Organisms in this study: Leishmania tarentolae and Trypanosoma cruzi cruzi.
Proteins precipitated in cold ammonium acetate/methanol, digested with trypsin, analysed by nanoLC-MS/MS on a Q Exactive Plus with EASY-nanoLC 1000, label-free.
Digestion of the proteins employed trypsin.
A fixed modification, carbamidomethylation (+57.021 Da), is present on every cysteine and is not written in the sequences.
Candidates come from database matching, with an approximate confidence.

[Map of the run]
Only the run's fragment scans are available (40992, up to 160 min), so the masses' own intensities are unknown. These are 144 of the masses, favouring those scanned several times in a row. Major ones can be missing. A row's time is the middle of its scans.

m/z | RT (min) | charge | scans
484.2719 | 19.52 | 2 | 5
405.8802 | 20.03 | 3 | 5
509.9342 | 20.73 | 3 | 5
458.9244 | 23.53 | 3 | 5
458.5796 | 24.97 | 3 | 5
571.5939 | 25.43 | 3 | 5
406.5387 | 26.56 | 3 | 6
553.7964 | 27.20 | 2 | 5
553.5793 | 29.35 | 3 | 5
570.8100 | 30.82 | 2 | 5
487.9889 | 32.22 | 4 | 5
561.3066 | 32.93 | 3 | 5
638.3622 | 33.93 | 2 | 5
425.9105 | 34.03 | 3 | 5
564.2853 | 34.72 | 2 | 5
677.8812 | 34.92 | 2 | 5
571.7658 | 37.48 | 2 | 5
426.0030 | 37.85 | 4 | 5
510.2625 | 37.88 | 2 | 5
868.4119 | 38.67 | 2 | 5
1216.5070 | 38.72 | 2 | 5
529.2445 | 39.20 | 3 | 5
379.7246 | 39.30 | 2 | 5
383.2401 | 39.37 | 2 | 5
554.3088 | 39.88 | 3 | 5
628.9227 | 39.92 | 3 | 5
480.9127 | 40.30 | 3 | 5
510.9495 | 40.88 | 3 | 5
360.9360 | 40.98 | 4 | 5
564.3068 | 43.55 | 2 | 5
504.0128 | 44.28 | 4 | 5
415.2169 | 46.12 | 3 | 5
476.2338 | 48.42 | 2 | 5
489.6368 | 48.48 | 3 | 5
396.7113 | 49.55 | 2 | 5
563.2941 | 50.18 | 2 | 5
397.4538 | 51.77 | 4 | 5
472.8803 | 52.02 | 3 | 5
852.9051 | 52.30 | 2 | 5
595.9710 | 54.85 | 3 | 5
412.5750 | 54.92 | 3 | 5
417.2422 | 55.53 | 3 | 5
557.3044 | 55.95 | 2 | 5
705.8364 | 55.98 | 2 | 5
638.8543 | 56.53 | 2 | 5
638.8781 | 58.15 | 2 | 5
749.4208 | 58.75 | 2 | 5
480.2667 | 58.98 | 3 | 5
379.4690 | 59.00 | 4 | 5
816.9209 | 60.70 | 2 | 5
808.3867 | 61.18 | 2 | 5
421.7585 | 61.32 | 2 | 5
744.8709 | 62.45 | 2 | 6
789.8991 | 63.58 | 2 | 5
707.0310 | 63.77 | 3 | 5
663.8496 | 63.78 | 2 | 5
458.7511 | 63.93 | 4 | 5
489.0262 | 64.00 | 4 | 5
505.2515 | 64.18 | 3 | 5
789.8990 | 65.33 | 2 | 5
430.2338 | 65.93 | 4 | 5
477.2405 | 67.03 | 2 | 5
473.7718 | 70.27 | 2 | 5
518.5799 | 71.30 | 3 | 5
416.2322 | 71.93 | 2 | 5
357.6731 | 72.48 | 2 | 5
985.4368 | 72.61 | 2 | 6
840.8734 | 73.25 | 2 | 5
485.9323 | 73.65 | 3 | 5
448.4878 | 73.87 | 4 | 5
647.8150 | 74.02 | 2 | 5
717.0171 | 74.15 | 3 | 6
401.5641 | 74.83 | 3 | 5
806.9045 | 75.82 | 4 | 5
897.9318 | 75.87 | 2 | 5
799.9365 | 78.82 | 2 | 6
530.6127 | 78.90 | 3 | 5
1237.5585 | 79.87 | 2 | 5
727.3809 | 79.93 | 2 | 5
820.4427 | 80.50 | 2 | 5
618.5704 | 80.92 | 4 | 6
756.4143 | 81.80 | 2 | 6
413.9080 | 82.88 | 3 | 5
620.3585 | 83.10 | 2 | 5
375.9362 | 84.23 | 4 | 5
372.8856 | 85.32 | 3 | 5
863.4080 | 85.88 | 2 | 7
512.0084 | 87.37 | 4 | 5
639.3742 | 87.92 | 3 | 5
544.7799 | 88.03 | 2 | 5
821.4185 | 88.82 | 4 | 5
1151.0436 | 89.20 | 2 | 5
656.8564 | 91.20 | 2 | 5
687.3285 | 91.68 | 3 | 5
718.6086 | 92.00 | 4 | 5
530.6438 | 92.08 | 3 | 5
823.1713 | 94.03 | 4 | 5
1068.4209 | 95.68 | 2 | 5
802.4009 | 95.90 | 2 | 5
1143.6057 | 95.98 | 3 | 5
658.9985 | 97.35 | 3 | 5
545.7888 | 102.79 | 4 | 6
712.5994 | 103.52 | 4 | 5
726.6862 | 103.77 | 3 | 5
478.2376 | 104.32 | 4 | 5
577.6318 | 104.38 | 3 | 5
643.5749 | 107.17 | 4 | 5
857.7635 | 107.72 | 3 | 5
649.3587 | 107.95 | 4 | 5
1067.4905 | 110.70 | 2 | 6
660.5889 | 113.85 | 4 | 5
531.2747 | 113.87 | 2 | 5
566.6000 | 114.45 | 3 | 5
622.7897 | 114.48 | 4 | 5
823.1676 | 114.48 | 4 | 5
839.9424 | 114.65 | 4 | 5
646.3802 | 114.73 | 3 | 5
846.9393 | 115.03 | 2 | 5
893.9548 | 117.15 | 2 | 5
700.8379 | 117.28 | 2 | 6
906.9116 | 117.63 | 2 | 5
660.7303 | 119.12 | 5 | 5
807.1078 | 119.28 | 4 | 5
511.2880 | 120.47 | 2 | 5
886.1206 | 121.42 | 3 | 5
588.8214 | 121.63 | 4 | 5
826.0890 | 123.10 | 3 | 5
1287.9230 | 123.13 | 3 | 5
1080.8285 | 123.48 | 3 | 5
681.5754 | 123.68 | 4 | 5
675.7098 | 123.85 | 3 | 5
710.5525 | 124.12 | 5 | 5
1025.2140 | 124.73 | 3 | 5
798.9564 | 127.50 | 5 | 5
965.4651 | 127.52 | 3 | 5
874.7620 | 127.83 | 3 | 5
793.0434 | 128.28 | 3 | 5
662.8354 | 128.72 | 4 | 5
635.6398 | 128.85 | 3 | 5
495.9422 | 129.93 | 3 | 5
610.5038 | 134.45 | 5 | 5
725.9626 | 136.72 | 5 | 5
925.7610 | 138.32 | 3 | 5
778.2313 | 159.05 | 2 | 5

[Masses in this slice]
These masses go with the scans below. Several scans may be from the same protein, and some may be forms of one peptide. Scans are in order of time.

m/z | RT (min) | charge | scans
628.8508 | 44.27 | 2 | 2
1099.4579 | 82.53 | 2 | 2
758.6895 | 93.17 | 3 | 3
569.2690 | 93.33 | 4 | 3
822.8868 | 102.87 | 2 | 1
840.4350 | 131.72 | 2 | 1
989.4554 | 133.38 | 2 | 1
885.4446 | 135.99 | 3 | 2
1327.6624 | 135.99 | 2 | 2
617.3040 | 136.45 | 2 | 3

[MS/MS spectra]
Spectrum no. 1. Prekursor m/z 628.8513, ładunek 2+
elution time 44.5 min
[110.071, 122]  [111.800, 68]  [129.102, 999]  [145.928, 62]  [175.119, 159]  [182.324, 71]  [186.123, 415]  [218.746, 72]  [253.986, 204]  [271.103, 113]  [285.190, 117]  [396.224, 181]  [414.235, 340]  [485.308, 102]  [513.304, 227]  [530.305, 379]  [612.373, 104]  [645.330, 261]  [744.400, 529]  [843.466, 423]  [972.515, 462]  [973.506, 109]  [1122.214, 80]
Assignment: VGKEVVDGVAQR
How sure: 0.99
Fragment ions:
[110.071, 122] [?]  [111.800, 68] [?]  [129.102, 999] [a_2]  [145.928, 62] [?]  [175.119, 159] [y_1]  [182.324, 71] [?]  [186.123, 415] [int GK]  [218.746, 72] [?]  [253.986, 204] [?]  [271.103, 113] [?]  [285.190, 117] [b_3]  [396.224, 181] [b_4-H2O]  [414.235, 340] [b_4]  [485.308, 102] [a_5]  [513.304, 227] [b_5]  [530.305, 379] [y_5]  [612.373, 104] [b_6]  [645.330, 261] [y_6]  [744.400, 529] [y_7]  [843.466, 423] [y_8]  [972.515, 462] [y_9]  [973.506, 109] [?]  [1122.214, 80] [?]

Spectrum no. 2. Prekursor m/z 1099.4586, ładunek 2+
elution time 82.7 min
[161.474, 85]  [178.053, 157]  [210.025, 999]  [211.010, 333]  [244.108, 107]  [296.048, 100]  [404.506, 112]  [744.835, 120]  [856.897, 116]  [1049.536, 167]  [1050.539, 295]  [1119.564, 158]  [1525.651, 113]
Assignment: GWSSSDGDDGDVSGESSSTPLR
How sure: 0.60
Fragment ions:
[161.474, 85] [?]  [178.053, 157] [?]  [210.025, 999] [?]  [211.010, 333] [?]  [244.108, 107] [b_2]  [296.048, 100] [?]  [404.506, 112] [?]  [744.835, 120] [?]  [856.897, 116] [?]  [1049.536, 167] [?]  [1050.539, 295] [?]  [1119.564, 158] [y_11]  [1525.651, 113] [?]

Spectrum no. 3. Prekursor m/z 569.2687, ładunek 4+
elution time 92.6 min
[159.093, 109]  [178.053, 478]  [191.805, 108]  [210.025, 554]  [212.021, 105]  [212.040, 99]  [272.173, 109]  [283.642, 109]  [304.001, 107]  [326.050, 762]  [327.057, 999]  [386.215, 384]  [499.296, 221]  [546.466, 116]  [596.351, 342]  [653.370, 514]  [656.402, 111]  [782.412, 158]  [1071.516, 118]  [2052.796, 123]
Assignment: RRDAPSEWYDESEGPLNPR
How sure: 0.90
Fragment ions:
[159.093, 109] [W immonium]  [178.053, 478] [?]  [191.805, 108] [?]  [210.025, 554] [?]  [212.021, 105] [?]  [212.040, 99] [?]  [272.173, 109] [y_2]  [283.642, 109] [?]  [304.001, 107] [?]  [326.050, 762] [?]  [327.057, 999] [?]  [386.215, 384] [y_3]  [499.296, 221] [y_4]  [546.466, 116] [?]  [596.351, 342] [y_5]  [653.370, 514] [y_6]  [656.402, 111] [?]  [782.412, 158] [y_7]  [1071.516, 118] [?]  [2052.796, 123] [?]

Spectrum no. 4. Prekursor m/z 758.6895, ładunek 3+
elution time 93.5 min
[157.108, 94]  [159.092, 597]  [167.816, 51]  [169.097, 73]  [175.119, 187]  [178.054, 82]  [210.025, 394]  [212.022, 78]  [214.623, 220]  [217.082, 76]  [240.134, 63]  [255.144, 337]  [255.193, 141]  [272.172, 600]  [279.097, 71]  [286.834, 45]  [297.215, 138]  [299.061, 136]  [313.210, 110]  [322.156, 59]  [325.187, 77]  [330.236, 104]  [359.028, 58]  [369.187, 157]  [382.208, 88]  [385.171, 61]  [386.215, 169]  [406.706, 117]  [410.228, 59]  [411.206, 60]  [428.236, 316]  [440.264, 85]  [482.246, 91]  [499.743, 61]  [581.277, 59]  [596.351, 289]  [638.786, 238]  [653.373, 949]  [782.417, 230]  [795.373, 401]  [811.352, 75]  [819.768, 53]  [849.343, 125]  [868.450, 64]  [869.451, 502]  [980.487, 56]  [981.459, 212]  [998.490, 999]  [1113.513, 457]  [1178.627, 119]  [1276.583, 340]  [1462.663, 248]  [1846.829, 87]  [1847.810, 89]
Same neutral mass as scan 3, in a different charge state. The peaks in common include that scan's y_2, y_3, y_5, y_6 and y_7.
Assignment: RRDAPSEWYDESEGPLNPR
How sure: 0.99
Fragment ions:
[157.108, 94] [b_2++]  [159.092, 597] [W immonium]  [167.816, 51] [?]  [169.097, 73] [int AP]  [175.119, 187] [y_1]  [178.054, 82] [?]  [210.025, 394] [?]  [212.022, 78] [?]  [214.623, 220] [b_3++]  [217.082, 76] [int SE]  [240.134, 63] [?]  [255.144, 337] [y_2-NH3]  [255.193, 141] [?]  [272.172, 600] [y_2]  [279.097, 71] [int YD]  [286.834, 45] [?]  [297.215, 138] [?]  [299.061, 136] [?]  [313.210, 110] [b_2]  [322.156, 59] [?]  [325.187, 77] [int PLN]  [330.236, 104] [?]  [359.028, 58] [?]  [369.187, 157] [y_3-NH3]  [382.208, 88] [int GPLN]  [385.171, 61] [int APSE]  [386.215, 169] [y_3]  [406.706, 117] [b_7++]  [410.228, 59] [b_3-H2O]  [411.206, 60] [b_3-NH3]  [428.236, 316] [b_3]  [440.264, 85] [?]  [482.246, 91] [b_4-NH3]  [499.743, 61] [b_8++]  [581.277, 59] [b_9++]  [596.351, 289] [y_5]  [638.786, 238] [b_10++]  [653.373, 949] [y_6]  [782.417, 230] [y_7]  [795.373, 401] [b_7-NH3]  [811.352, 75] [b_13++]  [819.768, 53] [?]  [849.343, 125] [?]  [868.450, 64] [?]  [869.451, 502] [y_8]  [980.487, 56] [?]  [981.459, 212] [b_8-NH3]  [998.490, 999] [b_8]  [1113.513, 457] [y_10]  [1178.627, 119] [?]  [1276.583, 340] [b_10]  [1462.663, 248] [y_12]  [1846.829, 87] [y_16]  [1847.810, 89] [?]

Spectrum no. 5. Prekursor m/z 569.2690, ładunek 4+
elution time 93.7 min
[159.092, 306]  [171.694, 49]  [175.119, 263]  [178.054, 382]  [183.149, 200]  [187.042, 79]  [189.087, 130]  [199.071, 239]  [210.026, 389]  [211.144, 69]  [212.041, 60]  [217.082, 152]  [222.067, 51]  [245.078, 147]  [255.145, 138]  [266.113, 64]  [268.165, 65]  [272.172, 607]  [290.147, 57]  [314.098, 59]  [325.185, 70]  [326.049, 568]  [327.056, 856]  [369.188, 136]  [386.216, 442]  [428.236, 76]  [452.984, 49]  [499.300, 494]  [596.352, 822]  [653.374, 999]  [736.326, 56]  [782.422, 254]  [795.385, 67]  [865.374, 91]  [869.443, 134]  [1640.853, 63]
The same neutral mass as scan 4, at another charge and at about the same time. The peaks in common include scan 4's b_3, y_1, y_2, y_3, y_5, y_6, y_7 and y_8.
Assignment: RRDAPSEWYDESEGPLNPR
How sure: 0.99
Fragment ions:
[159.092, 306] [W immonium]  [171.694, 49] [?]  [175.119, 263] [y_1]  [178.054, 382] [?]  [183.149, 200] [int PL-CO]  [187.042, 79] [?]  [189.087, 130] [int SE-CO]  [199.071, 239] [int SE-H2O]  [210.026, 389] [?]  [211.144, 69] [int PL]  [212.041, 60] [?]  [217.082, 152] [int SE]  [222.067, 51] [?]  [245.078, 147] [int DE]  [255.145, 138] [y_2-NH3]  [266.113, 64] [?]  [268.165, 65] [int GPL]  [272.172, 607] [y_2]  [290.147, 57] [?]  [314.098, 59] [?]  [325.185, 70] [?]  [326.049, 568] [?]  [327.056, 856] [?]  [369.188, 136] [y_3-NH3]  [386.216, 442] [y_3]  [428.236, 76] [b_3]  [452.984, 49] [?]  [499.300, 494] [y_4]  [596.352, 822] [y_5]  [653.374, 999] [y_6]  [736.326, 56] [?]  [782.422, 254] [y_7]  [795.385, 67] [?]  [865.374, 91] [?]  [869.443, 134] [y_8]  [1640.853, 63] [?]

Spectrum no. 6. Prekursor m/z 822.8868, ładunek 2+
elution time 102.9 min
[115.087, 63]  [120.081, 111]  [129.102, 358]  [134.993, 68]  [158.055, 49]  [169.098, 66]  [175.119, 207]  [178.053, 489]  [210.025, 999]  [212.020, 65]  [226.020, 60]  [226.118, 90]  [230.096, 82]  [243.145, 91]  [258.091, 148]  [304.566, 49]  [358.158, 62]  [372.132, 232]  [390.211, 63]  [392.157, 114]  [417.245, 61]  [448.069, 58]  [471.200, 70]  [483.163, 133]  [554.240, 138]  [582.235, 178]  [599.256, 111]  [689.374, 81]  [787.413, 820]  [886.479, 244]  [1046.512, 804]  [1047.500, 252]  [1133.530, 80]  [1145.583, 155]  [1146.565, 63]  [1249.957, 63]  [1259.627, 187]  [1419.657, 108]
Assignment: AGPCNVCVPAAMLER
How sure: 0.99
Fragment ions:
[115.087, 63] [?]  [120.081, 111] [?]  [129.102, 358] [?]  [134.993, 68] [?]  [158.055, 49] [?]  [169.098, 66] [int PA]  [175.119, 207] [y_1]  [178.053, 489] [?]  [210.025, 999] [?]  [212.020, 65] [?]  [226.020, 60] [?]  [226.118, 90] [b_3]  [230.096, 82] [int PC-CO]  [243.145, 91] [?]  [258.091, 148] [int PC]  [304.566, 49] [?]  [358.158, 62] [?]  [372.132, 232] [int PCN]  [390.211, 63] [?]  [392.157, 114] [?]  [417.245, 61] [y_3]  [448.069, 58] [?]  [471.200, 70] [int PCNV]  [483.163, 133] [b_5-NH3]  [554.240, 138] [?]  [582.235, 178] [b_6-NH3]  [599.256, 111] [b_6]  [689.374, 81] [?]  [787.413, 820] [y_7]  [886.479, 244] [y_8]  [1046.512, 804] [y_9]  [1047.500, 252] [?]  [1133.530, 80] [?]  [1145.583, 155] [y_10]  [1146.565, 63] [?]  [1249.957, 63] [?]  [1259.627, 187] [y_11]  [1419.657, 108] [y_12]

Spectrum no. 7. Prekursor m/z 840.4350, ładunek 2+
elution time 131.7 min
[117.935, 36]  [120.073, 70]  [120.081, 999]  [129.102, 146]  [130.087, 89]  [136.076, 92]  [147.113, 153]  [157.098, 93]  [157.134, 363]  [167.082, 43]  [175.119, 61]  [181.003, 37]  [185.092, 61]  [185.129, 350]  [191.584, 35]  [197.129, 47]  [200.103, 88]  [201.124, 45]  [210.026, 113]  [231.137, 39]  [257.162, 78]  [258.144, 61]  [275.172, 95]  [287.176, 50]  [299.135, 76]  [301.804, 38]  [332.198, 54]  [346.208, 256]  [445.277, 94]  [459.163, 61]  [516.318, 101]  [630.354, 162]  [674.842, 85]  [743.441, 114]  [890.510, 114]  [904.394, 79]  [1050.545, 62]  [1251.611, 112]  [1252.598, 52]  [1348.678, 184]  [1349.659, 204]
Assignment: ALFPSNCFLNAVAQK
How sure: 0.99
Fragment ions:
[117.935, 36] [?]  [120.073, 70] [?]  [120.081, 999] [F immonium]  [129.102, 146] [y_1-H2O]  [130.087, 89] [y_1-NH3]  [136.076, 92] [?]  [147.113, 153] [y_1]  [157.098, 93] [int PS-CO]  [157.134, 363] [a_2]  [167.082, 43] [int PS-H2O]  [175.119, 61] [?]  [181.003, 37] [?]  [185.092, 61] [int PS]  [185.129, 350] [b_2]  [191.584, 35] [?]  [197.129, 47] [?]  [200.103, 88] [int AQ]  [201.124, 45] [?]  [210.026, 113] [?]  [231.137, 39] [?]  [257.162, 78] [y_2-H2O]  [258.144, 61] [y_2-NH3]  [275.172, 95] [y_2]  [287.176, 50] [?]  [299.135, 76] [int PSN]  [301.804, 38] [?]  [332.198, 54] [b_3]  [346.208, 256] [y_3]  [445.277, 94] [y_4]  [459.163, 61] [int PSNC]  [516.318, 101] [y_5]  [630.354, 162] [y_6]  [674.842, 85] [y_12++]  [743.441, 114] [y_7]  [890.510, 114] [y_8]  [904.394, 79] [?]  [1050.545, 62] [y_9]  [1251.611, 112] [y_11]  [1252.598, 52] [?]  [1348.678, 184] [y_12]  [1349.659, 204] [?]

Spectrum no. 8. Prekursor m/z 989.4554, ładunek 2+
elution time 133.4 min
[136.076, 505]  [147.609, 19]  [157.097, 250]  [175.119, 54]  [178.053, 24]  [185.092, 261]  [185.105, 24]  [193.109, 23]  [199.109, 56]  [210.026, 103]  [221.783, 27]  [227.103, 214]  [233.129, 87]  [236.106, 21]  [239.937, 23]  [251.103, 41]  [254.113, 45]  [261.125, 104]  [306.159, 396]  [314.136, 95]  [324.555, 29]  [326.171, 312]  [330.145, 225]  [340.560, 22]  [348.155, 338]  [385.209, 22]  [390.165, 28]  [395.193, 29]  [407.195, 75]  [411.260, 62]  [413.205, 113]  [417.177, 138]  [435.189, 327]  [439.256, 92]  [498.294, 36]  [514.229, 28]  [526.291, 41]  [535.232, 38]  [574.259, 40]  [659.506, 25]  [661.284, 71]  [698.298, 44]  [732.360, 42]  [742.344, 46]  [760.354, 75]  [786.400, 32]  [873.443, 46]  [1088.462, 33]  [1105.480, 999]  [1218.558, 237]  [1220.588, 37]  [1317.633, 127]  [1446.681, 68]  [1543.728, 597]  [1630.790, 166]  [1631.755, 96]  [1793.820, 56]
Assignment: SPYSPEVIPYFYNDMR
How sure: 0.99
Fragment ions:
[136.076, 505] [Y immonium]  [147.609, 19] [?]  [157.097, 250] [a_2]  [175.119, 54] [y_1]  [178.053, 24] [?]  [185.092, 261] [b_2]  [185.105, 24] [?]  [193.109, 23] [?]  [199.109, 56] [int PE-CO]  [210.026, 103] [?]  [221.783, 27] [?]  [227.103, 214] [int PE]  [233.129, 87] [int PY-CO]  [236.106, 21] [?]  [239.937, 23] [?]  [251.103, 41] [int YS]  [254.113, 45] [?]  [261.125, 104] [int PY]  [306.159, 396] [y_2]  [314.136, 95] [int SPE]  [324.555, 29] [?]  [326.171, 312] [int PEV]  [330.145, 225] [b_3-H2O]  [340.560, 22] [?]  [348.155, 338] [b_3]  [385.209, 22] [?]  [390.165, 28] [?]  [395.193, 29] [?]  [407.195, 75] [a_4]  [411.260, 62] [?]  [413.205, 113] [int SPEV]  [417.177, 138] [b_4-H2O]  [435.189, 327] [b_4]  [439.256, 92] [int PEVI]  [498.294, 36] [?]  [514.229, 28] [b_5-H2O]  [526.291, 41] [?]  [535.232, 38] [y_4]  [574.259, 40] [?]  [659.506, 25] [?]  [661.284, 71] [b_6]  [698.298, 44] [y_5]  [732.360, 42] [a_7]  [742.344, 46] [b_7-H2O]  [760.354, 75] [b_7]  [786.400, 32] [?]  [873.443, 46] [b_8]  [1088.462, 33] [y_8-NH3]  [1105.480, 999] [y_8]  [1218.558, 237] [y_9]  [1220.588, 37] [?]  [1317.633, 127] [y_10]  [1446.681, 68] [y_11]  [1543.728, 597] [y_12]  [1630.790, 166] [?]  [1631.755, 96] [?]  [1793.820, 56] [y_14]

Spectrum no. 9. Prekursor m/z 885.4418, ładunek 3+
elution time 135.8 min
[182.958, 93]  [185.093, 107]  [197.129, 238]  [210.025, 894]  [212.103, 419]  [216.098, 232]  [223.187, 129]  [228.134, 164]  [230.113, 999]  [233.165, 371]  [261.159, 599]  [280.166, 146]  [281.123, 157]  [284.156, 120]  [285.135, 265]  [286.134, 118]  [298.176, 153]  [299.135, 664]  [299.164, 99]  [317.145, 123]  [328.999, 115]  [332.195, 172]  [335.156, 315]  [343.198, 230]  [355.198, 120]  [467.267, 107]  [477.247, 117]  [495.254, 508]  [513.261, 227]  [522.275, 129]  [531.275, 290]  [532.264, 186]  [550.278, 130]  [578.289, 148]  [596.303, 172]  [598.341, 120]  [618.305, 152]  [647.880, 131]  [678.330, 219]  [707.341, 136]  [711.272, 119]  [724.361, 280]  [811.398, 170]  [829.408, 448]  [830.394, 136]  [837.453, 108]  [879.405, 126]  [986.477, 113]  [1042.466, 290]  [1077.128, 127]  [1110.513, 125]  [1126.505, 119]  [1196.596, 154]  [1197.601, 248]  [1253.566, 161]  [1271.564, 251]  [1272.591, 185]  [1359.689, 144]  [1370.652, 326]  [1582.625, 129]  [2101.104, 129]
Assignment: FLASMQSNYTQVITQLPNSPVTGAS
How sure: 0.99
Fragment ions:
[182.958, 93] [?]  [185.093, 107] [?]  [197.129, 238] [?]  [210.025, 894] [?]  [212.103, 419] [int TGA-H2O]  [216.098, 232] [y_3-H2O]  [223.187, 129] [?]  [228.134, 164] [?]  [230.113, 999] [int TGA]  [233.165, 371] [a_2]  [261.159, 599] [b_2]  [280.166, 146] [int PVT-H2O]  [281.123, 157] [int PNS-H2O]  [284.156, 120] [?]  [285.135, 265] [?]  [286.134, 118] [?]  [298.176, 153] [int PVT]  [299.135, 664] [int PNS]  [299.164, 99] [?]  [317.145, 123] [y_4-H2O]  [328.999, 115] [?]  [332.195, 172] [b_3]  [335.156, 315] [y_4]  [343.198, 230] [int ITQ]  [355.198, 120] [int PVTG]  [467.267, 107] [?]  [477.247, 117] [?]  [495.254, 508] [int PNSPV]  [513.261, 227] [y_6-H2O]  [522.275, 129] [a_5]  [531.275, 290] [y_6]  [532.264, 186] [b_5-H2O]  [550.278, 130] [b_5]  [578.289, 148] [?]  [596.303, 172] [int PNSPVT]  [598.341, 120] [?]  [618.305, 152] [y_7]  [647.880, 131] [?]  [678.330, 219] [b_6]  [707.341, 136] [?]  [711.272, 119] [?]  [724.361, 280] [?]  [811.398, 170] [y_9-H2O]  [829.408, 448] [y_9]  [830.394, 136] [?]  [837.453, 108] [?]  [879.405, 126] [b_8]  [986.477, 113] [?]  [1042.466, 290] [b_9]  [1077.128, 127] [?]  [1110.513, 125] [?]  [1126.505, 119] [b_10-NH3]  [1196.596, 154] [?]  [1197.601, 248] [?]  [1253.566, 161] [b_11-H2O]  [1271.564, 251] [b_11]  [1272.591, 185] [?]  [1359.689, 144] [?]  [1370.652, 326] [b_12]  [1582.625, 129] [?]  [2101.104, 129] [?]

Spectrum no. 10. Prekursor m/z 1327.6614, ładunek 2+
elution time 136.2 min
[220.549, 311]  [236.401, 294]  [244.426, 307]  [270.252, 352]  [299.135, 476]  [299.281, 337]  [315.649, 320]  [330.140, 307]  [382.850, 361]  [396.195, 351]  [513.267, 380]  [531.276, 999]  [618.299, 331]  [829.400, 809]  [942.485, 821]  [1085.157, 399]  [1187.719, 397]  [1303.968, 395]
The same neutral mass as scan 9, at another charge and at about the same time. The peaks in common include that scan's y_6, y_7 and y_9.
Assignment: FLASMQSNYTQVITQLPNSPVTGAS
How sure: 0.60
Fragment ions:
[220.549, 311] [?]  [236.401, 294] [?]  [244.426, 307] [?]  [270.252, 352] [?]  [299.135, 476] [int PNS]  [299.281, 337] [?]  [315.649, 320] [?]  [330.140, 307] [int QSN]  [382.850, 361] [?]  [396.195, 351] [?]  [513.267, 380] [y_6-H2O]  [531.276, 999] [y_6]  [618.299, 331] [y_7]  [829.400, 809] [y_9]  [942.485, 821] [y_10]  [1085.157, 399] [?]  [1187.719, 397] [?]  [1303.968, 395] [?]

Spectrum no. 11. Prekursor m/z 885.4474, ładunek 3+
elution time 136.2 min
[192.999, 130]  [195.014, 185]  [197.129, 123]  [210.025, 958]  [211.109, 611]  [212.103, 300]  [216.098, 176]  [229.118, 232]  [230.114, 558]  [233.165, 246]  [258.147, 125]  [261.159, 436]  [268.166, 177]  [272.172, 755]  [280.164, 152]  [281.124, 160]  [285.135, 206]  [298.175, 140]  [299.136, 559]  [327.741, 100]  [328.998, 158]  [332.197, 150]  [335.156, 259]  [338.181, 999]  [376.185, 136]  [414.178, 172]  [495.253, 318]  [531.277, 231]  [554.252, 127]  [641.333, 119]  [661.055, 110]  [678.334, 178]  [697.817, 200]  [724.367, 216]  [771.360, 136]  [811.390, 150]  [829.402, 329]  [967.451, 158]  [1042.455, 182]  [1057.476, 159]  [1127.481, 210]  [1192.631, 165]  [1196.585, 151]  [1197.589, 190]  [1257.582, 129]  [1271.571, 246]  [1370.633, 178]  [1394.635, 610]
The same precursor as scan 9 and at about the same time. Recurring here: that scan's b_3, b_6, b_9, b_11, b_12, y_4, y_6 and y_9.
Assignment: FLASMQSNYTQVITQLPNSPVTGAS
How sure: 0.90
Fragment ions:
[192.999, 130] [?]  [195.014, 185] [?]  [197.129, 123] [?]  [210.025, 958] [?]  [211.109, 611] [?]  [212.103, 300] [int TGA-H2O]  [216.098, 176] [y_3-H2O]  [229.118, 232] [?]  [230.114, 558] [int TGA]  [233.165, 246] [a_2]  [258.147, 125] [?]  [261.159, 436] [b_2]  [268.166, 177] [?]  [272.172, 755] [?]  [280.164, 152] [int PVT-H2O]  [281.124, 160] [int PNS-H2O]  [285.135, 206] [?]  [298.175, 140] [int PVT]  [299.136, 559] [int PNS]  [327.741, 100] [?]  [328.998, 158] [?]  [332.197, 150] [b_3]  [335.156, 259] [y_4]  [338.181, 999] [?]  [376.185, 136] [?]  [414.178, 172] [?]  [495.253, 318] [int PNSPV]  [531.277, 231] [y_6]  [554.252, 127] [?]  [641.333, 119] [?]  [661.055, 110] [?]  [678.334, 178] [b_6]  [697.817, 200] [?]  [724.367, 216] [?]  [771.360, 136] [?]  [811.390, 150] [y_9-H2O]  [829.402, 329] [y_9]  [967.451, 158] [?]  [1042.455, 182] [b_9]  [1057.476, 159] [?]  [1127.481, 210] [?]  [1192.631, 165] [?]  [1196.585, 151] [?]  [1197.589, 190] [?]  [1257.582, 129] [?]  [1271.571, 246] [b_11]  [1370.633, 178] [b_12]  [1394.635, 610] [?]

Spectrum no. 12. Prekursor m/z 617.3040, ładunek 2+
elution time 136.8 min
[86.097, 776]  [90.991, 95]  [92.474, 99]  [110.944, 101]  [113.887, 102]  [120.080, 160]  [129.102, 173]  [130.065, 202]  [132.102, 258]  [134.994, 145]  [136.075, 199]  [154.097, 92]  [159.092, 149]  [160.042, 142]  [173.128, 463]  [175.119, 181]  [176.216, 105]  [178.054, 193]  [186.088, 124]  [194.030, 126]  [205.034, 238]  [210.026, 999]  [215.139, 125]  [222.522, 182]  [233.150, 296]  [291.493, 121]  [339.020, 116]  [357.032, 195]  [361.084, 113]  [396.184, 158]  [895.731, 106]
Assignment: unknown

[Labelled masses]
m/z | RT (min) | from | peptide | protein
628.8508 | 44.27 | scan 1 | VGKEVVDGVAQR | Uncharacterized protein (A0A640KYG1)
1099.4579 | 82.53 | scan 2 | GWSSSDGDDGDVSGESSSTPLR (uncertain) | Uncharacterized protein (A0A640KYG1), if the peptide is right
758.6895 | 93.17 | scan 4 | RRDAPSEWYDESEGPLNPR | Uncharacterized protein (A0A640KPW1)
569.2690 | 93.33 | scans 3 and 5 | RRDAPSEWYDESEGPLNPR | Uncharacterized protein (A0A640KPW1)
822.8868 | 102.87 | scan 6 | AGPCNVCVPAAMLER | Uncharacterized protein (A0A640KYG1)
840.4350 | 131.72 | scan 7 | ALFPSNCFLNAVAQK | Uncharacterized protein (A0A640KYG1)
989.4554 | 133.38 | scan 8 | SPYSPEVIPYFYNDMR | Uncharacterized protein (A0A640KYG1)
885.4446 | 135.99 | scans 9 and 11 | FLASMQSNYTQVITQLPNSPVTGAS | Uncharacterized protein (A0A640KPW1)
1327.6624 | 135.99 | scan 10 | FLASMQSNYTQVITQLPNSPVTGAS (uncertain) | Uncharacterized protein (A0A640KPW1), if the peptide is right
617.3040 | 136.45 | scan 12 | unknown | -

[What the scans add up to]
- Scans 1, 6, 7 and 8: 4 peptides of Uncharacterized protein (LtaPh_3510000, A0A640KYG1). These scans cover residues 156-167, 412-441 and 533-548 of its 587 residues. Scan 2 may belong here too.
- Scans 3, 4, 5, 9 and 11: 2 peptides of Uncharacterized protein (LtaPh_3301000, A0A640KPW1). These scans cover residues 137-180 of its 180 residues. Scan 10 may belong here too.